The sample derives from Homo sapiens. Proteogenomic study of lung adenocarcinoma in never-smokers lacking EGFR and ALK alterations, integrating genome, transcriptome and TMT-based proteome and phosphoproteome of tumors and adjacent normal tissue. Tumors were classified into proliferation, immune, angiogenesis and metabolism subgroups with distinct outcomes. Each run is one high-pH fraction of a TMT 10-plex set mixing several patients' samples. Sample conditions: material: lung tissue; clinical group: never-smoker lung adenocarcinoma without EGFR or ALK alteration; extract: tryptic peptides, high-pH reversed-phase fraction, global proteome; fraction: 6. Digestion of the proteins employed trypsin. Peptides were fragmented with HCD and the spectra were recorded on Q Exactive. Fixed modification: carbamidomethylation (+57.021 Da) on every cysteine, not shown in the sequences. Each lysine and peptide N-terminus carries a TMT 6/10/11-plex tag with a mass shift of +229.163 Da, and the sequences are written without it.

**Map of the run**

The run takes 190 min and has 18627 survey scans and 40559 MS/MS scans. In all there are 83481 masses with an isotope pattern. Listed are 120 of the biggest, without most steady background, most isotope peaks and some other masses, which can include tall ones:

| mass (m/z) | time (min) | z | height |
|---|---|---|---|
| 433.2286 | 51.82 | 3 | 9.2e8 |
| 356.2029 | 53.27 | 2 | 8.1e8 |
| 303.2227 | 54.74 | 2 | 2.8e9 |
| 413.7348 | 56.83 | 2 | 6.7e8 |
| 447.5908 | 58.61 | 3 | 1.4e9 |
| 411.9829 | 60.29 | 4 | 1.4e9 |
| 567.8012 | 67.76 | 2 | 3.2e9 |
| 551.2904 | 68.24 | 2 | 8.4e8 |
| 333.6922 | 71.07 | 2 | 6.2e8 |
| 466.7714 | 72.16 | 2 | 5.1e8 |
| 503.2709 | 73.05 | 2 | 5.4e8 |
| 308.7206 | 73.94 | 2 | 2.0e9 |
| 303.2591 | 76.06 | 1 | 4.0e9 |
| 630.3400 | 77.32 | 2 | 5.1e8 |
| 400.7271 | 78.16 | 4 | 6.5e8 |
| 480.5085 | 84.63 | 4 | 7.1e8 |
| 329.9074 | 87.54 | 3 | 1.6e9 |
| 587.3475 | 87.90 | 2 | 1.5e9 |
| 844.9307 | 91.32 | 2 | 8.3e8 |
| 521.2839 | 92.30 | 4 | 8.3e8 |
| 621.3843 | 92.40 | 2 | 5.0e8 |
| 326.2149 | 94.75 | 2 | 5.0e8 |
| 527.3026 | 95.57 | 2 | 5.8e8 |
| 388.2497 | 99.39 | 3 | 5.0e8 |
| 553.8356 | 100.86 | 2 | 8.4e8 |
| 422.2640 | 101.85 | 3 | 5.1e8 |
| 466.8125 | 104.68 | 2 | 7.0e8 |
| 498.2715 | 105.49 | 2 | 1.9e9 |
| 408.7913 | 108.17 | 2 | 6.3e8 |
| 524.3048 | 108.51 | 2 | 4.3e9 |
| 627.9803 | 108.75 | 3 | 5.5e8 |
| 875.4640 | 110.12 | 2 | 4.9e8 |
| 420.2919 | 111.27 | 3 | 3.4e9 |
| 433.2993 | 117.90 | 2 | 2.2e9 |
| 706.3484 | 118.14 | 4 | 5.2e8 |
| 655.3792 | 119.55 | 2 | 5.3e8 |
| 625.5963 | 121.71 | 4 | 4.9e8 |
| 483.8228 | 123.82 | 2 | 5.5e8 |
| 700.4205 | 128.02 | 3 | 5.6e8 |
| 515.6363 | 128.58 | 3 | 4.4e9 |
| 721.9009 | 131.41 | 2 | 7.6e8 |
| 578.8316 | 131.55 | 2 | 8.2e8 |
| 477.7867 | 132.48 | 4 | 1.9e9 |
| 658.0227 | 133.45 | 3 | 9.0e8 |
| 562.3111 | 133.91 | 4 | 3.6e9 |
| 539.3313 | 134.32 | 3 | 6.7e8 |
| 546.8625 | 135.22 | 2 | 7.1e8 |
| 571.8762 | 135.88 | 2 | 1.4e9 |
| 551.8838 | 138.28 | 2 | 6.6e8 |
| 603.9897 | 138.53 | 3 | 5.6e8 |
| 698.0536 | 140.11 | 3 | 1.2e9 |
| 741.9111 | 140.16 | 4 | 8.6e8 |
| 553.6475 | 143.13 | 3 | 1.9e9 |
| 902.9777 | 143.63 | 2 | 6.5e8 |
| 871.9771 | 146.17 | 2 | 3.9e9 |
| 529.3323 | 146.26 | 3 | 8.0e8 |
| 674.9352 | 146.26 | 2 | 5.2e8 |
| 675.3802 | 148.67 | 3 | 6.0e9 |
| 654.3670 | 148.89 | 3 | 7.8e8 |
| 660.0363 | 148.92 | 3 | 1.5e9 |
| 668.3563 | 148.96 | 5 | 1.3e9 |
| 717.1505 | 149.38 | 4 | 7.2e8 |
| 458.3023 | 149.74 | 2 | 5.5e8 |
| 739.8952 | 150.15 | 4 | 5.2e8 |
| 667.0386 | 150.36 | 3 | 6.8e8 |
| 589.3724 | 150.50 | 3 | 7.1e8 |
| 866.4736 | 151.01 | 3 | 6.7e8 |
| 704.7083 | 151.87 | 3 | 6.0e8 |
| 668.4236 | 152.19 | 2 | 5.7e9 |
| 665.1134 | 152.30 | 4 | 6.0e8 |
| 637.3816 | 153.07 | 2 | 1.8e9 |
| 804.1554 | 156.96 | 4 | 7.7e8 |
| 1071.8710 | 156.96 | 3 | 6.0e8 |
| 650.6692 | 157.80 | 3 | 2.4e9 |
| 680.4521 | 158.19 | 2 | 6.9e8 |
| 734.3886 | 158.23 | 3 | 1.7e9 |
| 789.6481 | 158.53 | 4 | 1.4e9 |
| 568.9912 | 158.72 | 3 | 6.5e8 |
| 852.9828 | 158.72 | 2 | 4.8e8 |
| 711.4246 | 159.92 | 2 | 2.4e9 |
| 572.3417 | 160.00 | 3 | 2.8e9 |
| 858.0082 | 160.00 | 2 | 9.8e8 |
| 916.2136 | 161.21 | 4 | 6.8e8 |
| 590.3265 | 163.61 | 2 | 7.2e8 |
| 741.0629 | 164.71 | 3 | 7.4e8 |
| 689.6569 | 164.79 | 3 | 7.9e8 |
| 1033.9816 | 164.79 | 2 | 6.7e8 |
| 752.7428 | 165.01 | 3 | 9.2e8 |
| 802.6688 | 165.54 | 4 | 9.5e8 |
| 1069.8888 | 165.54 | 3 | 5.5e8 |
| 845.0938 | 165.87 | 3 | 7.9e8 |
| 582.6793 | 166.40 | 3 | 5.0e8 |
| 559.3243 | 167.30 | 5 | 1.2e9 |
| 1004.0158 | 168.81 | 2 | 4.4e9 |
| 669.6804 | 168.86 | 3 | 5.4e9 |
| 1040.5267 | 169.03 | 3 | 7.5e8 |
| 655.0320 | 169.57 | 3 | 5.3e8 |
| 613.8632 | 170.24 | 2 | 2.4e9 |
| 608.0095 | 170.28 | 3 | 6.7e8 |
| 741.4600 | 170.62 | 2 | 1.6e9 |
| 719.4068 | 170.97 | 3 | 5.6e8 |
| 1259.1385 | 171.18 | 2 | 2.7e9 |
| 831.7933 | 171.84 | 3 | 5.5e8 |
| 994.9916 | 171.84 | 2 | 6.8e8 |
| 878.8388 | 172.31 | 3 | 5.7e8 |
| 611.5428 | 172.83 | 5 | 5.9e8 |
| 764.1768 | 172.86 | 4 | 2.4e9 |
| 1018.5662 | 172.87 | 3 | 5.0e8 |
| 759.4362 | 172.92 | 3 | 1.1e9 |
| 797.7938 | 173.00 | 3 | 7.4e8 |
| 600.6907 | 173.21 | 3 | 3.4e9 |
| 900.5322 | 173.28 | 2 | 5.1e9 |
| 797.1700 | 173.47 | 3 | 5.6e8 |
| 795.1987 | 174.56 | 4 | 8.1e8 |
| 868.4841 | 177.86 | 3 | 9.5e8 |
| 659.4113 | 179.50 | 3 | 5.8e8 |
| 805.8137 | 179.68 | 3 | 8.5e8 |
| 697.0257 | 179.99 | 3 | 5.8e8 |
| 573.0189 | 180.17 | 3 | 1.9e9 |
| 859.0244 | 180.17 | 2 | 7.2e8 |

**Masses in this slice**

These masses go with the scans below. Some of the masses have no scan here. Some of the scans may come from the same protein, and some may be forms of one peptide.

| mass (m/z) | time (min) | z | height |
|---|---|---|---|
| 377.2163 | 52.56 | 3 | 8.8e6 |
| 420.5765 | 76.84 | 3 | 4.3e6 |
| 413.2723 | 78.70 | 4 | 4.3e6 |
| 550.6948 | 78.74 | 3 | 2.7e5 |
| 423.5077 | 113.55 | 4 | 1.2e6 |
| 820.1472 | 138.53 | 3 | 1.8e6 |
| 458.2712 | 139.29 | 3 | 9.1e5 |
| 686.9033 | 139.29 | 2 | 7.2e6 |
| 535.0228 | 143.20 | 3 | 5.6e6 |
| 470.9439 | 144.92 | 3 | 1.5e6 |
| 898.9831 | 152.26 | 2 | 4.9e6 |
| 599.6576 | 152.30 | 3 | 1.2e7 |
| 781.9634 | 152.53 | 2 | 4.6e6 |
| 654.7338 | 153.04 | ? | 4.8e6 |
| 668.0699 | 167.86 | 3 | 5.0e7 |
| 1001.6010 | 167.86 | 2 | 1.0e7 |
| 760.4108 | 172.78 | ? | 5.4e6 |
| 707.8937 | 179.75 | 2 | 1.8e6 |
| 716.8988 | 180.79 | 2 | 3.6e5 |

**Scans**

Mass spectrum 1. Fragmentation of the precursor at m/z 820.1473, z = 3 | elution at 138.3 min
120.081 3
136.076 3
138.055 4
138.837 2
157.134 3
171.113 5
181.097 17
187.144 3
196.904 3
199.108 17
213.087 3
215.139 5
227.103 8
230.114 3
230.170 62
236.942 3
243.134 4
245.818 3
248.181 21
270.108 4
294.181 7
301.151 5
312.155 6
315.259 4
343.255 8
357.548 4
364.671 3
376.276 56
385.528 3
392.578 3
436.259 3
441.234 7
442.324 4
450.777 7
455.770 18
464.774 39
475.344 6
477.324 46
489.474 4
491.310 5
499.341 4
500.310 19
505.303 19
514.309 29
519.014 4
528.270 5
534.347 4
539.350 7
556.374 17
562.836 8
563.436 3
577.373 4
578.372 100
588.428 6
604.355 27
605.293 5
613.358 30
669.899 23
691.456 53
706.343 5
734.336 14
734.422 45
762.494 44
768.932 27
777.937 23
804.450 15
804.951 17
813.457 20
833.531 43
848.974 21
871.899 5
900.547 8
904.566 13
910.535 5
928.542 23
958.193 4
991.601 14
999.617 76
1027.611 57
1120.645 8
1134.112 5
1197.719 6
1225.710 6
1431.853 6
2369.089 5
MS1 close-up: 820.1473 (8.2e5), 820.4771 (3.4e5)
Peaks accounted for: 171.113 (internal GI); 181.097 (internal PT-H2O); 187.144 (internal TL-CO); 199.108 (internal PT); 215.139 (internal TL); 230.114 (internal SAA); 230.170 (tag ion); 243.134 (internal LE); 301.151 (internal SAAA); 376.276 (y1+); 441.234 (internal PTLE); 455.770 (b7-H2O++); 464.774 (b7++); 477.324 (y2+); 505.303 (b8-H2O++); 514.309 (b8++); 528.270 (internal PTLES); 539.350 (b3-NH3+); 556.374 (b3+); 562.836 (b9++); 578.372 (y3+); 604.355 (b10-H2O++); 613.358 (b10++); 669.899 (b11++); 691.456 (y4+); 734.422 (b12++); 762.494 (y5+); 768.932 (b13-H2O++); 777.937 (b13++); 804.450 (b14-H2O++); 804.951 (b14-NH3++); 813.457 (b14++); 833.531 (y6+); 848.974 (b15++); 900.547 (a7+); 904.566 (y7+); 910.535 (b7-H2O+); 928.542 (b7+); 991.601 (y8+); 999.617 (a8+); 1027.611 (b8+); 1120.645 (y9+); 1197.719 (a10+); 1225.710 (b10+)
Proposed peptide: RGIPSTSVPTLESAAAITTK
Confidence in the match: very strong, 99%
Next best: none in contention
From: Phosphatase and actin regulator 4 (PHACTR4, Q8IZ21)

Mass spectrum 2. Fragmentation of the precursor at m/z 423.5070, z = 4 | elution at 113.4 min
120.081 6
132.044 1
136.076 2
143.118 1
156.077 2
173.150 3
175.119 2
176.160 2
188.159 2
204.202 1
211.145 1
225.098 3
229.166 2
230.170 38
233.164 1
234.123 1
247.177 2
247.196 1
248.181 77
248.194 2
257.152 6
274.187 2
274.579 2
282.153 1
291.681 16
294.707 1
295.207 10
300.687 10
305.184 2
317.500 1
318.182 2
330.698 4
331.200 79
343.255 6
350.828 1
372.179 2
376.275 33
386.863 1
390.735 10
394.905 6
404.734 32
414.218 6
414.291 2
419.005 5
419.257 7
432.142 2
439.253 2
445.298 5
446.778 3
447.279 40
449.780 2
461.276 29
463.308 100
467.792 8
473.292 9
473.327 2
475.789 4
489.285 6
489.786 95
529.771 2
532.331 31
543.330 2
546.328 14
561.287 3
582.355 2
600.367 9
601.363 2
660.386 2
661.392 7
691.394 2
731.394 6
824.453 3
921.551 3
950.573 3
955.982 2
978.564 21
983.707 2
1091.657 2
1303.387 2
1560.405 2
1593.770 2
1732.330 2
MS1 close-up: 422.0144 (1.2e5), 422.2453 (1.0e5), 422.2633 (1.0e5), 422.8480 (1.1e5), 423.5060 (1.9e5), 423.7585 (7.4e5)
Peaks accounted for: none
Proposed peptide: no confident match

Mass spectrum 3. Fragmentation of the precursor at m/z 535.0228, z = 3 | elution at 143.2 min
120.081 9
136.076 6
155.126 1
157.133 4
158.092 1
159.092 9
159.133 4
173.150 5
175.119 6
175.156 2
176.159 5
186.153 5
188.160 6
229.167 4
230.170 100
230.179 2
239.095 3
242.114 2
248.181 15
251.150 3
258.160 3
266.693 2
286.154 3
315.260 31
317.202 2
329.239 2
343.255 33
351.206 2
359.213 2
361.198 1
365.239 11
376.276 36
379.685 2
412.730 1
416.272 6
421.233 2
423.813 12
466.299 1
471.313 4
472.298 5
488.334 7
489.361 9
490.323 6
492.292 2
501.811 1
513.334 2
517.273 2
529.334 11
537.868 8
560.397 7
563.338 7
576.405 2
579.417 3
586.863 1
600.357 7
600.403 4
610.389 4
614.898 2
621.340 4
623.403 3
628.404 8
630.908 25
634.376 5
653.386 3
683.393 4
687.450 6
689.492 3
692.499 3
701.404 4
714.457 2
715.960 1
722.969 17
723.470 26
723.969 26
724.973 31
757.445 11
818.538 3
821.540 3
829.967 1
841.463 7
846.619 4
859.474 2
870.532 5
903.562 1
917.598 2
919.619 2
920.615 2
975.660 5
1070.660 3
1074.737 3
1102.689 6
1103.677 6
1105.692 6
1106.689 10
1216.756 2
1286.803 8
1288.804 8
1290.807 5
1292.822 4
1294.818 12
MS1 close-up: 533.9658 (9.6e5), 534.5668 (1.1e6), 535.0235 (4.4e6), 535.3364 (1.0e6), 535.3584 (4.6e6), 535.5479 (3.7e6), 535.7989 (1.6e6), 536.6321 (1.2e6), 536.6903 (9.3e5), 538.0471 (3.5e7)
Peaks accounted for: 159.092 (imm(W)); 230.170 (tag ion); 315.260 (a1+); 343.255 (b1+); 376.276 (y1+); 423.813 (y3++); 488.334 (y4++); 529.334 (b2+); 537.868 (y5++); 600.403 (a3+); 610.389 (b3-H2O+); 628.404 (b3+); 630.908 (y6++); 757.445 (b4+); 846.619 (y3+); 870.532 (b5+); 975.660 (y4+); 1074.737 (y5+)
Proposed peptide: IWVELKK
Confidence in the match: very strong, 99%
Next best: none in contention
From: CCA tRNA nucleotidyltransferase 1, mitochondrial (TRNT1, Q96Q11)

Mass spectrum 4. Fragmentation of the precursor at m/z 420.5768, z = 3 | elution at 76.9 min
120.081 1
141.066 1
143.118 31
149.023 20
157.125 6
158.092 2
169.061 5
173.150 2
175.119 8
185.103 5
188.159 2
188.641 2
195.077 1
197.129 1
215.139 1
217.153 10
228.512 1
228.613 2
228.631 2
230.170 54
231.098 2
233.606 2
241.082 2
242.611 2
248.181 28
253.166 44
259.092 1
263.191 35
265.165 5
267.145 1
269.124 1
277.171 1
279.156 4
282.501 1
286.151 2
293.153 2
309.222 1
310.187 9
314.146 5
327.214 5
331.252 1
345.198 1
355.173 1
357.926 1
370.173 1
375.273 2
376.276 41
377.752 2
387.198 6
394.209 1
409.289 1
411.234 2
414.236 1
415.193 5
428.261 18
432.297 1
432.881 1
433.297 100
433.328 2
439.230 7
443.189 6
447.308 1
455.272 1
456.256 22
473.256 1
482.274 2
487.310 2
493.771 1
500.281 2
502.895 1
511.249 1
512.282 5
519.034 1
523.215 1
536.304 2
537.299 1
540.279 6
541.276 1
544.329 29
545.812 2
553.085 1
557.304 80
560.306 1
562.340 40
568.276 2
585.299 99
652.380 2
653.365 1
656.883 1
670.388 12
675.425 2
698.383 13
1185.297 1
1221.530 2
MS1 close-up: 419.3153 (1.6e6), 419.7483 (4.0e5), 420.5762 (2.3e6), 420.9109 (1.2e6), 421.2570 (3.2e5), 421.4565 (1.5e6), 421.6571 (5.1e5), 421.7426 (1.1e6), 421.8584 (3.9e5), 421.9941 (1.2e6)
Peaks accounted for: none
Proposed peptide: unidentified

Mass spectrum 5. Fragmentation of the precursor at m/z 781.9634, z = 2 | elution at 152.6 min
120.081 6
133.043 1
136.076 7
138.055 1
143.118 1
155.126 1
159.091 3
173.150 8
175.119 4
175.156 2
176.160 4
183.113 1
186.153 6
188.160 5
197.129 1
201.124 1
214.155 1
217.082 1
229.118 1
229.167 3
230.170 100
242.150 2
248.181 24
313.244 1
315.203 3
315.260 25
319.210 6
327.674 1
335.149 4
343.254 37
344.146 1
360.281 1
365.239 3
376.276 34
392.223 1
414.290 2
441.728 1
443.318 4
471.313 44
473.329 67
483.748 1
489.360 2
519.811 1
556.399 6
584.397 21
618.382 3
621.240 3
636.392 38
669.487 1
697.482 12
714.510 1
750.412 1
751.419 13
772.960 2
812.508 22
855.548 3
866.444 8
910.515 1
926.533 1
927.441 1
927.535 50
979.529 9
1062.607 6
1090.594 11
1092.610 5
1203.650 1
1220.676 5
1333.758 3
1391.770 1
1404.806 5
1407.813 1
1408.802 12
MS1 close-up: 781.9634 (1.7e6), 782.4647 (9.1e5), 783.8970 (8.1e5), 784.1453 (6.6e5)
Peaks accounted for: 136.076 (imm(Y)); 201.124 (internal LD-CO); 214.155 (internal QL-CO); 229.118 (internal LD); 230.170 (tag ion); 242.150 (internal QL); 315.260 (a1+); 343.254 (b1+); 344.146 (internal LDD); 376.276 (y1+); 443.318 (a2+); 471.313 (b2+); 473.329 (y2+); 556.399 (a3+); 584.397 (b3+); 618.382 (y3-H2O+); 636.392 (y3+); 669.487 (a4+); 697.482 (b4+); 751.419 (y4+); 772.960 (p-H2O++); 812.508 (b5+); 866.444 (y5+); 910.515 (b6-NH3+); 927.535 (b6+); 979.529 (y6+); 1062.607 (a7+); 1090.594 (b7+); 1092.610 (y7+); 1203.650 (y8-NH3+); 1220.676 (y8+)
Proposed peptide: IQLLDDYPK
Confidence in the match: very strong, 99%
Next best: none in contention
From: Large ribosomal subunit protein uL10 (RPLP0, P05388) (or a close relative)

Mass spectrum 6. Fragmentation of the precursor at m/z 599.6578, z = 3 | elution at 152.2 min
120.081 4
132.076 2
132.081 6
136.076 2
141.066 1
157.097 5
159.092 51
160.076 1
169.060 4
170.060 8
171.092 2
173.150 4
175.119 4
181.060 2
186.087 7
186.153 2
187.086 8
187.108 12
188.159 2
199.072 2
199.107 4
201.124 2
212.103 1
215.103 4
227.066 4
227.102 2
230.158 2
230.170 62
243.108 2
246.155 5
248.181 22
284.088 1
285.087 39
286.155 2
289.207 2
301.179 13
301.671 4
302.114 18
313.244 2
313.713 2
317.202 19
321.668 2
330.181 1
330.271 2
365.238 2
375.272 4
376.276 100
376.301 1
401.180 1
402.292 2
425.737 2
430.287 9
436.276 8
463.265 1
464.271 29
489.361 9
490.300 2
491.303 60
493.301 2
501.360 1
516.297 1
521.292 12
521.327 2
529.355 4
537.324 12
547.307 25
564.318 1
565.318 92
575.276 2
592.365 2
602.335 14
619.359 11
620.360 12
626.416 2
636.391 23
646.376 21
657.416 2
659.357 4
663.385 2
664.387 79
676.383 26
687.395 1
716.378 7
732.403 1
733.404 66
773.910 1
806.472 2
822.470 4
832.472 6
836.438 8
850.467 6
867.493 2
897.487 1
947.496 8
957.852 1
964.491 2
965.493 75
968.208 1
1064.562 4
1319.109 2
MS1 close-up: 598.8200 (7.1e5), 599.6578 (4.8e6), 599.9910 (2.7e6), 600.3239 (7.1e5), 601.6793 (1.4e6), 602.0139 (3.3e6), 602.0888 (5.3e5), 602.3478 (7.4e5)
Peaks accounted for: 120.081 (imm(F)); 157.097 (internal VG); 159.092 (imm(W)); 186.087 (internal GQ); 187.108 (internal DV-CO); 201.124 (internal TV); 215.103 (internal DV); 230.170 (tag ion); 243.108 (internal GGQ); 246.155 (y2++); 286.155 (internal VW); 289.207 (a1+); 301.179 (y3-H2O++); 301.671 (y3-NH3++); 302.114 (internal WD); 317.202 (b1+); 330.181 (y4-NH3++); 376.276 (y1+); 401.180 (internal VWD); 436.276 (a2+); 464.271 (b2+); 491.303 (y2+); 537.324 (a3+); 547.307 (b3-H2O+); 565.318 (b3+); 602.335 (y3-NH3+); 619.359 (y3+); 636.391 (a4+); 646.376 (b4-H2O+); 659.357 (y4-NH3+); 664.387 (b4+); 676.383 (y4+); 716.378 (y5-NH3+); 733.404 (y5+); 822.470 (a5+); 832.472 (y6+); 850.467 (b5+); 947.496 (y7+); 965.493 (b6+); 1064.562 (b7+)
Proposed peptide: SFTVWDVGGQDK
Confidence in the match: very strong, 99%
Next best: none in contention
From: ADP-ribosylation factor 1 (ARF1, P84077) (or a close relative)

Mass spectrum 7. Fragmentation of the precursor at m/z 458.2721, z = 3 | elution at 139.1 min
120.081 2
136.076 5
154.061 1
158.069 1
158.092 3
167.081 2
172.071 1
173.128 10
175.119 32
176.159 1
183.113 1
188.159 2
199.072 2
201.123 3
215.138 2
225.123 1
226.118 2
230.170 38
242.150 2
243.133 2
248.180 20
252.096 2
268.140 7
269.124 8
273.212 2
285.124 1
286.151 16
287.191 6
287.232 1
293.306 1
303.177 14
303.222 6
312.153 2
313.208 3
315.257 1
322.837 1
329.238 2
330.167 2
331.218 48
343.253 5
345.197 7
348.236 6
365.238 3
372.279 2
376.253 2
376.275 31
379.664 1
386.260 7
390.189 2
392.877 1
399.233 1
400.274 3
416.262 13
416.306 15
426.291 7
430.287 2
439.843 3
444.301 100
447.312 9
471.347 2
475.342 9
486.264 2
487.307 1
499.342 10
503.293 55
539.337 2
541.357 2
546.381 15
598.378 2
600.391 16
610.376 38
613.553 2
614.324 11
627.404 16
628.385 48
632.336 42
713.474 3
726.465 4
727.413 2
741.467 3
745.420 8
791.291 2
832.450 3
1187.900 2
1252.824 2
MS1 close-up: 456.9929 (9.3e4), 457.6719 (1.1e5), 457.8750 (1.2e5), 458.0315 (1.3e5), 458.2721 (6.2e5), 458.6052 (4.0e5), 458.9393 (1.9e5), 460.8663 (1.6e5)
Peaks accounted for: 158.092 (y1-NH3+); 173.128 (internal SL-CO); 175.119 (y1+); 183.113 (internal SL-H2O); 201.123 (internal SL); 215.138 (internal LE-CO); 225.123 (internal LE-H2O); 230.170 (tag ion); 242.150 (internal LQ); 243.133 (internal LE); 286.151 (y2-NH3+); 303.177 (y2+); 303.222 (a1+); 312.153 (internal SLE-H2O); 330.167 (internal SLE); 331.218 (b1+); 399.233 (y3-NH3+); 416.262 (y3+); 416.306 (a2+); 426.291 (b2-H2O+); 444.301 (b2+); 486.264 (y4-NH3+); 503.293 (y4+); 541.357 (b3+); 600.391 (a4+); 610.376 (b4-H2O+); 614.324 (y5-H2O+); 628.385 (b4+); 632.336 (y5+); 713.474 (a5+); 727.413 (y6-H2O+); 741.467 (b5+); 745.420 (y6+); 832.450 (y7+)
Proposed peptide: TLPSLESLQR
Confidence in the match: very strong, 99%
Next best: none in contention
From: Phosphatidylinositol 3,4,5-trisphosphate 5-phosphatase 1 (INPP5D, Q92835)

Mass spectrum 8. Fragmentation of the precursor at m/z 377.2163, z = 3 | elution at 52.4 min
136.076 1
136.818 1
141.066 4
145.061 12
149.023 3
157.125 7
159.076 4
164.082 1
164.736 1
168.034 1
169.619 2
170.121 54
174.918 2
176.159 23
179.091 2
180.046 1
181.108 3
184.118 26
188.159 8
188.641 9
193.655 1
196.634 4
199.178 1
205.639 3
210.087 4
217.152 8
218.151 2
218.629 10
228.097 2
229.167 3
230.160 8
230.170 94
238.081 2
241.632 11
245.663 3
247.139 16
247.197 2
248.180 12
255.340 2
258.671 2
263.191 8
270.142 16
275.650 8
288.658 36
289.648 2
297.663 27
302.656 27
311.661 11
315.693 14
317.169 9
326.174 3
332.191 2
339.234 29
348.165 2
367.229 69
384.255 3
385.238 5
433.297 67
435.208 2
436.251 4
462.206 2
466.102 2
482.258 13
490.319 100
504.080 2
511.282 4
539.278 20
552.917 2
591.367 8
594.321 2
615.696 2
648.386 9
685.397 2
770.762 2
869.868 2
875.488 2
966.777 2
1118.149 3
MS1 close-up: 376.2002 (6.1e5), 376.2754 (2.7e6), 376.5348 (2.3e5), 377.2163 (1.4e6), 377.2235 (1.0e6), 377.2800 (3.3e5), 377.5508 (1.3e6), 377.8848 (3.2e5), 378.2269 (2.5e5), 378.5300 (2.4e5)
Peaks accounted for: none
Proposed peptide: no peptide assigned

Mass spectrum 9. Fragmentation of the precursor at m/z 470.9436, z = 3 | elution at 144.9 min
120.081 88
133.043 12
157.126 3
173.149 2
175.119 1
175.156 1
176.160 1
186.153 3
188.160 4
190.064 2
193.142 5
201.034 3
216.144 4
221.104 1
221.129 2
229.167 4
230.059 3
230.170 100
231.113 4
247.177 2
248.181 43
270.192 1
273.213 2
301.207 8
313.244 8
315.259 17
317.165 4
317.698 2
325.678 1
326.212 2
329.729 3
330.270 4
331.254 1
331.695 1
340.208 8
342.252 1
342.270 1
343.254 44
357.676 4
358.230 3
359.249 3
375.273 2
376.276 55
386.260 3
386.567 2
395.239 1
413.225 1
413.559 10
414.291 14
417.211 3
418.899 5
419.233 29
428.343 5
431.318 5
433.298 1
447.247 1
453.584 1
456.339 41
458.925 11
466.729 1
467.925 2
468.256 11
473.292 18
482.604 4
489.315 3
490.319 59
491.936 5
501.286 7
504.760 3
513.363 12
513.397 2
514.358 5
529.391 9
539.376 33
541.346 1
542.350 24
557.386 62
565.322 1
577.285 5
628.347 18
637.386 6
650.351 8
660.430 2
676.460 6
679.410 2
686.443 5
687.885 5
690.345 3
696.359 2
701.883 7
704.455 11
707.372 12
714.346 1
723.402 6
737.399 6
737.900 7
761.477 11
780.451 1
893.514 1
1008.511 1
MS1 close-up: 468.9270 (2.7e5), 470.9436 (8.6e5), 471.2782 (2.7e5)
Peaks accounted for: 120.081 (imm(F)); 133.043 (imm(C(cam))); 230.170 (tag ion); 315.259 (a1+); 317.165 (y3-NH3++); 325.678 (y3++); 343.254 (b1+); 359.249 (y1-NH3+); 376.276 (y1+); 428.343 (a2+); 456.339 (b2+); 473.292 (y2-NH3+); 490.319 (y2+); 529.391 (a3+); 539.376 (b3-H2O+); 557.386 (b3+); 650.351 (y3+); 676.460 (a4+); 686.443 (b4-H2O+); 690.345 (y4-NH3+); 704.455 (b4+); 707.372 (y4+); 761.477 (b5+)
Proposed peptide: LLTFGCNK
Confidence in the match: very strong, 99%
Next best: none in contention
From: Serine/threonine-protein kinase Nek9 (NEK9, Q8TD19)

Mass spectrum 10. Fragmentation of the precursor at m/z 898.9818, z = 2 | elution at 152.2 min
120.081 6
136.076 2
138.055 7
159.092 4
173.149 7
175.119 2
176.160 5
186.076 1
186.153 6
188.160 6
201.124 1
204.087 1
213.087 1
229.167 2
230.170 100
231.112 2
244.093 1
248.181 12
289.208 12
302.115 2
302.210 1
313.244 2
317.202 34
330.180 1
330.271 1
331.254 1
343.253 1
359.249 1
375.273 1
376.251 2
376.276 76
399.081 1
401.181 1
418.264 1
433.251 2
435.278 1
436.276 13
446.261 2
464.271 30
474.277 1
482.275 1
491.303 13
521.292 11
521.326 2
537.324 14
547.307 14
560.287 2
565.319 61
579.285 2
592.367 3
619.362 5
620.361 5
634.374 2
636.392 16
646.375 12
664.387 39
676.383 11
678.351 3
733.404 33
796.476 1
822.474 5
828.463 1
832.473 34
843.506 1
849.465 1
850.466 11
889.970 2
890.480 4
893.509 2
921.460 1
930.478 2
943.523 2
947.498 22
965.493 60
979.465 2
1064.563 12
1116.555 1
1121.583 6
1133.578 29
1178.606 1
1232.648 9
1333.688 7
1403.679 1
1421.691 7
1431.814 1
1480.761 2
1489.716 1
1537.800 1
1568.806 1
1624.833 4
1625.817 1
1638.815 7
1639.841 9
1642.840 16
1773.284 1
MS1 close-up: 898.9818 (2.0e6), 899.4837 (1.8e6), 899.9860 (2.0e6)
Same neutral mass as scan 6, at another charge and at about the same time. The peaks in common include scan 6's b7+, y1+, y2+, y3+, y4+, y5+, y6+ and y7+.
Peaks accounted for: 120.081 (imm(F)); 159.092 (imm(W)); 201.124 (internal TV); 230.170 (tag ion); 244.093 (internal QD); 289.208 (a1+); 302.115 (internal WD); 317.202 (b1+); 359.249 (y1-NH3+); 376.276 (y1+); 401.181 (internal VWD); 436.276 (a2+); 446.261 (b2-H2O+); 464.271 (b2+); 474.277 (y2-NH3+); 491.303 (y2+); 537.324 (a3+); 547.307 (b3-H2O+); 565.319 (b3+); 619.362 (y3+); 636.392 (a4+); 646.375 (b4-H2O+); 664.387 (b4+); 676.383 (y4+); 733.404 (y5+); 822.474 (a5+); 832.473 (y6+); 850.466 (b5+); 889.970 (p-H2O++); 930.478 (y7-NH3+); 947.498 (y7+); 965.493 (b6+); 1064.563 (b7+); 1116.555 (y8-NH3+); 1121.583 (b8+); 1133.578 (y8+); 1178.606 (b9+); 1232.648 (y9+); 1333.688 (y10+); 1403.679 (b11-H2O+); 1421.691 (b11+); 1480.761 (y11+)
Proposed peptide: SFTVWDVGGQDK
Confidence in the match: very strong, 99%
Next best: none in contention
From: ADP-ribosylation factor 1 (ARF1, P84077) (or a close relative)

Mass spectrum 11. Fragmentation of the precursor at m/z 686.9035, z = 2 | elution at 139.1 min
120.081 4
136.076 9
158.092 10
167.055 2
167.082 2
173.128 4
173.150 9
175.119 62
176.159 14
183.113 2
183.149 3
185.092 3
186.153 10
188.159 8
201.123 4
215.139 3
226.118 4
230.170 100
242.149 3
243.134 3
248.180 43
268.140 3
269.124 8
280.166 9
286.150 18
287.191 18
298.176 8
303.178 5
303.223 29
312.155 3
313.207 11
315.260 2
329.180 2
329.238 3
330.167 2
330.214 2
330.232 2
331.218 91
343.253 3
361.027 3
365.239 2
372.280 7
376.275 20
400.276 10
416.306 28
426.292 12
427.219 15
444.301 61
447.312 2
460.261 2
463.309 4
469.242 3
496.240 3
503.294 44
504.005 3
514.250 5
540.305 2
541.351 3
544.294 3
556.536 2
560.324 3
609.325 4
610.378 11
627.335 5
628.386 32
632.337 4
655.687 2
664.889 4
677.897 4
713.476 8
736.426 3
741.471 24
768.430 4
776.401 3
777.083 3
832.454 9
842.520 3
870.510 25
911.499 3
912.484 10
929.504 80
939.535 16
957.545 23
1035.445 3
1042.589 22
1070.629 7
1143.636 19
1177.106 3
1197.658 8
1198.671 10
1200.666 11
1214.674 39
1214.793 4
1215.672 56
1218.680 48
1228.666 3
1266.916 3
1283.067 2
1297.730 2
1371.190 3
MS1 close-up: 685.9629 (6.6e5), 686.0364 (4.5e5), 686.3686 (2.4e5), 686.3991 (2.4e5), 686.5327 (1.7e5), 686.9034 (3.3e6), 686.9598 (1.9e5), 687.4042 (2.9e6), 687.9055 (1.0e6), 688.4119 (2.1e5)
Same neutral mass as scan 7, in a different charge state and at about the same time. Shared peaks include scan 7's b3+, b4+, b5+, y1+, y2+, y4+, y5+ and y7+.
Peaks accounted for: 158.092 (y1-NH3+); 167.082 (internal PS-H2O); 173.128 (internal SL-CO); 175.119 (y1+); 183.113 (internal SL-H2O); 185.092 (internal PS); 201.123 (internal SL); 215.139 (internal LE-CO); 230.170 (tag ion); 242.149 (internal LQ); 243.134 (internal LE); 280.166 (internal LPS-H2O); 286.150 (y2-NH3+); 298.176 (internal LPS); 303.178 (y2+); 303.223 (a1+); 312.155 (internal SLE-H2O); 329.180 (internal SLQ); 330.167 (internal SLE); 331.218 (b1+); 416.306 (a2+); 426.292 (b2-H2O+); 427.219 (internal PSLE); 444.301 (b2+); 503.294 (y4+); 514.250 (internal PSLES); 541.351 (b3+); 610.378 (b4-H2O+); 627.335 (internal PSLESL); 628.386 (b4+); 632.337 (y5+); 677.897 (p-H2O++); 713.476 (a5+); 741.471 (b5+); 832.454 (y7+); 842.520 (a6+); 870.510 (b6+); 911.499 (y8-H2O+); 912.484 (y8-NH3+); 929.504 (y8+); 939.535 (b7-H2O+); 957.545 (b7+); 1042.589 (y9+); 1070.629 (b8+)
Proposed peptide: TLPSLESLQR
Confidence in the match: very strong, 99%
Next best: none in contention
From: Phosphatidylinositol 3,4,5-trisphosphate 5-phosphatase 1 (INPP5D, Q92835)

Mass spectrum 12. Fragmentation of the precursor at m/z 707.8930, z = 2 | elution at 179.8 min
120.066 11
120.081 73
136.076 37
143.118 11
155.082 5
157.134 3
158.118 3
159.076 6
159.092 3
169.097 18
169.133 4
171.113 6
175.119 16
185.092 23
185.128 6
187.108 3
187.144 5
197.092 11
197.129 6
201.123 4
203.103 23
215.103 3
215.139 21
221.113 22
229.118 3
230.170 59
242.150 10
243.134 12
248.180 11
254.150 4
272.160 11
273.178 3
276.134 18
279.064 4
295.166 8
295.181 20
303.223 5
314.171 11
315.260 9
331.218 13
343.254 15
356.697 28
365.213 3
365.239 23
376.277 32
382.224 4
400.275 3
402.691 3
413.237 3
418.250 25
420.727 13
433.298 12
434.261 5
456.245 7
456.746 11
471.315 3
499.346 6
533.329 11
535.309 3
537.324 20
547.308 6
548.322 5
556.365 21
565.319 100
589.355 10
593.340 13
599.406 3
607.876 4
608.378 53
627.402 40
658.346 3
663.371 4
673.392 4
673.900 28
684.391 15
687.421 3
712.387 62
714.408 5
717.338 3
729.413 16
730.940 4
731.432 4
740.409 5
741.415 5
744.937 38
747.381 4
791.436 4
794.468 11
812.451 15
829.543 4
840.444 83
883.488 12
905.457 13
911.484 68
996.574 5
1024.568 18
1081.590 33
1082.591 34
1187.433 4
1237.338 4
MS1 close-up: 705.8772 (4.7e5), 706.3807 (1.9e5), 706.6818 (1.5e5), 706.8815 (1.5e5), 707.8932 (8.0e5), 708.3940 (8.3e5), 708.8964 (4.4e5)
Peaks accounted for: 120.066 (y1+); 120.081 (imm(F)); 203.103 (y2-H2O+); 221.113 (y2+); 230.170 (tag ion); 242.150 (internal ALG); 254.150 (internal GIT-H2O); 272.160 (internal GIT); 303.223 (a1+); 331.218 (b1+); 418.250 (b2+); 537.324 (a3+); 547.308 (b3-H2O+); 565.319 (b3+); 684.391 (a4+); 712.387 (b4+); 812.451 (a5+); 840.444 (b5+); 883.488 (a6+); 911.484 (b6+); 996.574 (a7+); 1024.568 (b7+); 1081.590 (b8+); 1082.591 (b8+ isotope)
Proposed peptide: TSFFQALGITT
Confidence in the match: very strong, 99%
Next best: none in contention
From: Large ribosomal subunit protein uL10 (RPLP0, P05388) (or a close relative)

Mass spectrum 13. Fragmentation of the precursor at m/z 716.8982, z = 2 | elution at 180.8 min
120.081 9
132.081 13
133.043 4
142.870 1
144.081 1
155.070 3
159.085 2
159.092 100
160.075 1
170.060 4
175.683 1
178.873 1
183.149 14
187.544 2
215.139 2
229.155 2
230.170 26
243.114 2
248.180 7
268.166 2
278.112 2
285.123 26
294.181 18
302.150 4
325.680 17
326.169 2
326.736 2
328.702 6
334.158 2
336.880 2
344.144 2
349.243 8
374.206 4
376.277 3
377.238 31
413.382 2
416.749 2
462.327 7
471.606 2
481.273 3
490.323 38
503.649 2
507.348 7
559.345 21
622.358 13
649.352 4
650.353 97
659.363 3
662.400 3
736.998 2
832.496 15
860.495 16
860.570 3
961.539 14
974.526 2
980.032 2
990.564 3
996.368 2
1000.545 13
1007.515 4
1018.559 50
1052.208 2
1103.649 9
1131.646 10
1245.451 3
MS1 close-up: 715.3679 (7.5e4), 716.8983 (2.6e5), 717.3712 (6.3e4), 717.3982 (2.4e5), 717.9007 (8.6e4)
Peaks accounted for: 120.081 (imm(F)); 133.043 (imm(C(cam))); 159.092 (imm(W)); 215.139 (internal LT); 230.170 (tag ion); 302.150 (y2+); 349.243 (a1+); 377.238 (b1+); 462.327 (a2+); 490.323 (b2+); 622.358 (a3+); 650.353 (b3+); 832.496 (a5+); 860.495 (b5+); 961.539 (b6+); 990.564 (a7+); 1000.545 (b7-H2O+); 1018.559 (b7+); 1103.649 (a8+); 1131.646 (b8+)
Proposed peptide: FICPLTGLWP
Confidence in the match: very strong, 99%
Next best: none in contention
From: Beta-2-glycoprotein 1 (APOH, P02749)

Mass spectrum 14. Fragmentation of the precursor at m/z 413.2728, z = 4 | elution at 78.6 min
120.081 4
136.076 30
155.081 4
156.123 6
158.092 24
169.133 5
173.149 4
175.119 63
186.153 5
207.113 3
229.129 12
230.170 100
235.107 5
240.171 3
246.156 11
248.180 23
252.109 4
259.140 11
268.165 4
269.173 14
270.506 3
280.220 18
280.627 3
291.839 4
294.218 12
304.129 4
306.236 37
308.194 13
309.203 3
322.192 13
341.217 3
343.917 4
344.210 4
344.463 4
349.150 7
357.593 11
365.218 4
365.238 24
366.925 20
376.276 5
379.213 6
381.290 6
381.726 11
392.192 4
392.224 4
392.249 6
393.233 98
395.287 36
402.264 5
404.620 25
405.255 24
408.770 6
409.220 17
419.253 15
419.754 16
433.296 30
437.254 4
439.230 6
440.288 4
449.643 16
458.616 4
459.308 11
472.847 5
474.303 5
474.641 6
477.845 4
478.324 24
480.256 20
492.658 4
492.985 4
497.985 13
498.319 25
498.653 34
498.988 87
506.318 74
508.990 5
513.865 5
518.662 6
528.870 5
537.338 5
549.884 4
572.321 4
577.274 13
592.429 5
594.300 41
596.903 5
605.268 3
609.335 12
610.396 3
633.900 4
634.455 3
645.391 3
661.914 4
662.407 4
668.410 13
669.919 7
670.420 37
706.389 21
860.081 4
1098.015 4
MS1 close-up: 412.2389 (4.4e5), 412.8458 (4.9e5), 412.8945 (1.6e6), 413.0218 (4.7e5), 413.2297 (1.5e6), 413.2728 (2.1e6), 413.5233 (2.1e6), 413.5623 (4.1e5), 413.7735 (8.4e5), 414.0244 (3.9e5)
Peaks accounted for: 136.076 (imm(Y)); 158.092 (y1-NH3+); 175.119 (y1+); 230.170 (tag ion); 259.140 (y2-NH3+); 294.218 (b1++); 366.925 (b4+++); 404.620 (b5+++); 408.770 (p-H2O++++); 439.230 (y3+); 472.847 (b2++); 492.658 (b7+++); 549.884 (b4++); 609.335 (y5+); 706.389 (y6+)
Proposed peptide: KKPGIYTR
Confidence in the match: very strong, 98%
Next best: none in contention
From: Complement factor D (CFD, P00746)

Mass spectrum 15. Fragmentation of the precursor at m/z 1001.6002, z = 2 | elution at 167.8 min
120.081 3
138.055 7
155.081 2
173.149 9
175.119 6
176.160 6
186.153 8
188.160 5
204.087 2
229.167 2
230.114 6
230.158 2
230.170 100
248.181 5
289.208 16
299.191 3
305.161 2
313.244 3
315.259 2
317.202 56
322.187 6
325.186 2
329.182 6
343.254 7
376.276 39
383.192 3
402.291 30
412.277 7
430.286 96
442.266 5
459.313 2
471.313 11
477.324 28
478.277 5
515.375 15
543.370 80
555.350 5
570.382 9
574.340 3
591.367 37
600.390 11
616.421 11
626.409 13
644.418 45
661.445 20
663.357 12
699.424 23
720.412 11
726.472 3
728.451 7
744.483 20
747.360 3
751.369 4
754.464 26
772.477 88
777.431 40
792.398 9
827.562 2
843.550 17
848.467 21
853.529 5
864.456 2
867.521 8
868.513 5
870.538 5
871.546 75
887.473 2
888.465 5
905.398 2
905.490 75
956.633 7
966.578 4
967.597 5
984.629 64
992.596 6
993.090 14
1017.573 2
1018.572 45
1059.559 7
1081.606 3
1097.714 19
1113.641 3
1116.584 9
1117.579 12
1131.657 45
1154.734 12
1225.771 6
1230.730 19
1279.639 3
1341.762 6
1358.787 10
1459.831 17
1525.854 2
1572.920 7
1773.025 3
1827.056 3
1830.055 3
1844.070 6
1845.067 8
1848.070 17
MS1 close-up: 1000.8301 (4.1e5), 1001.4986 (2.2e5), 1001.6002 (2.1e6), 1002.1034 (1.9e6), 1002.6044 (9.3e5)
Peaks accounted for: 230.114 (internal TQ); 230.170 (tag ion); 289.208 (a1+); 317.202 (b1+); 329.182 (internal TQV); 376.276 (y1+); 402.291 (a2+); 412.277 (b2-H2O+); 430.286 (b2+); 442.266 (internal LTQV); 459.313 (y2-H2O+); 477.324 (y2+); 515.375 (a3+); 543.370 (b3+); 574.340 (y3-NH3+); 591.367 (y3+); 616.421 (a4+); 626.409 (b4-H2O+); 644.418 (b4+); 720.412 (y4+); 744.483 (a5+); 754.464 (b5-H2O+); 772.477 (b5+); 777.431 (y5+); 843.550 (a6+); 848.467 (y6+); 853.529 (b6-H2O+); 871.546 (b6+); 887.473 (y7-H2O+); 888.465 (y7-NH3+); 905.490 (y7+); 956.633 (a7+); 967.597 (b7-NH3+); 984.629 (b7+); 992.596 (p-H2O++); 993.090 (p-NH3++); 1018.572 (y8+); 1097.714 (b8+); 1113.641 (y9-H2O+); 1131.657 (y9+); 1154.734 (b9+); 1225.771 (b10+); 1230.730 (y10+); 1341.762 (y11-NH3+); 1358.787 (y11+); 1459.831 (y12+); 1572.920 (y13+)
Proposed peptide: SLLTQVLLGAGENTK
Confidence in the match: very strong, 99%
Next best: none in contention
From: Plasma protease C1 inhibitor (SERPING1, P05155)

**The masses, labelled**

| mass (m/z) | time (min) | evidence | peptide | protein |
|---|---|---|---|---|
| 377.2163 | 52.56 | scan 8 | unlabelled | - |
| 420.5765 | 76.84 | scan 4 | unlabelled | - |
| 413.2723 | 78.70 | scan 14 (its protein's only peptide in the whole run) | KKPGIYTR | CFD (rests on one peptide) |
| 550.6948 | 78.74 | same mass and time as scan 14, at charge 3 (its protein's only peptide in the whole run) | KKPGIYTR | CFD (rests on one peptide) |
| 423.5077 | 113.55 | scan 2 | unlabelled | - |
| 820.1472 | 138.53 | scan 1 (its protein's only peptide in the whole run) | RGIPSTSVPTLESAAAITTK | PHACTR4 (rests on one peptide) |
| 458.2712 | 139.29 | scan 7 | TLPSLESLQR | INPP5D |
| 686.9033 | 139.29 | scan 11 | TLPSLESLQR | INPP5D |
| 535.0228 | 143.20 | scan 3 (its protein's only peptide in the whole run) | IWVELKK | TRNT1 (rests on one peptide) |
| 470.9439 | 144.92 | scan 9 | LLTFGCNK | NEK9 |
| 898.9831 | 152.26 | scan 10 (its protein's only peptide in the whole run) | SFTVWDVGGQDK | ARF1 (or a close relative) (rests on one peptide) |
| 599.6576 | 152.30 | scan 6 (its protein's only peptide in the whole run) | SFTVWDVGGQDK | ARF1 (or a close relative) (rests on one peptide) |
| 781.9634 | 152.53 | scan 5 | IQLLDDYPK | RPLP0 (or a close relative) |
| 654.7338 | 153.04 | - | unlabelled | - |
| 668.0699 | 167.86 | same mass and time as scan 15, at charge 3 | SLLTQVLLGAGENTK | SERPING1 |
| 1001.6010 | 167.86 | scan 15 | SLLTQVLLGAGENTK | SERPING1 |
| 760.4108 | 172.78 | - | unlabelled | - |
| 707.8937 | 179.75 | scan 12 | TSFFQALGITT | RPLP0 (or a close relative) |
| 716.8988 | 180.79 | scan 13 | FICPLTGLWP | APOH |

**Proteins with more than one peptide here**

- Scans 5 and 12: 2 peptides of Large ribosomal subunit protein uL10 (RPLP0, P05388). These scans cover residues 18-26 and 135-145 of its 317 residues. Each could also come from a close relative.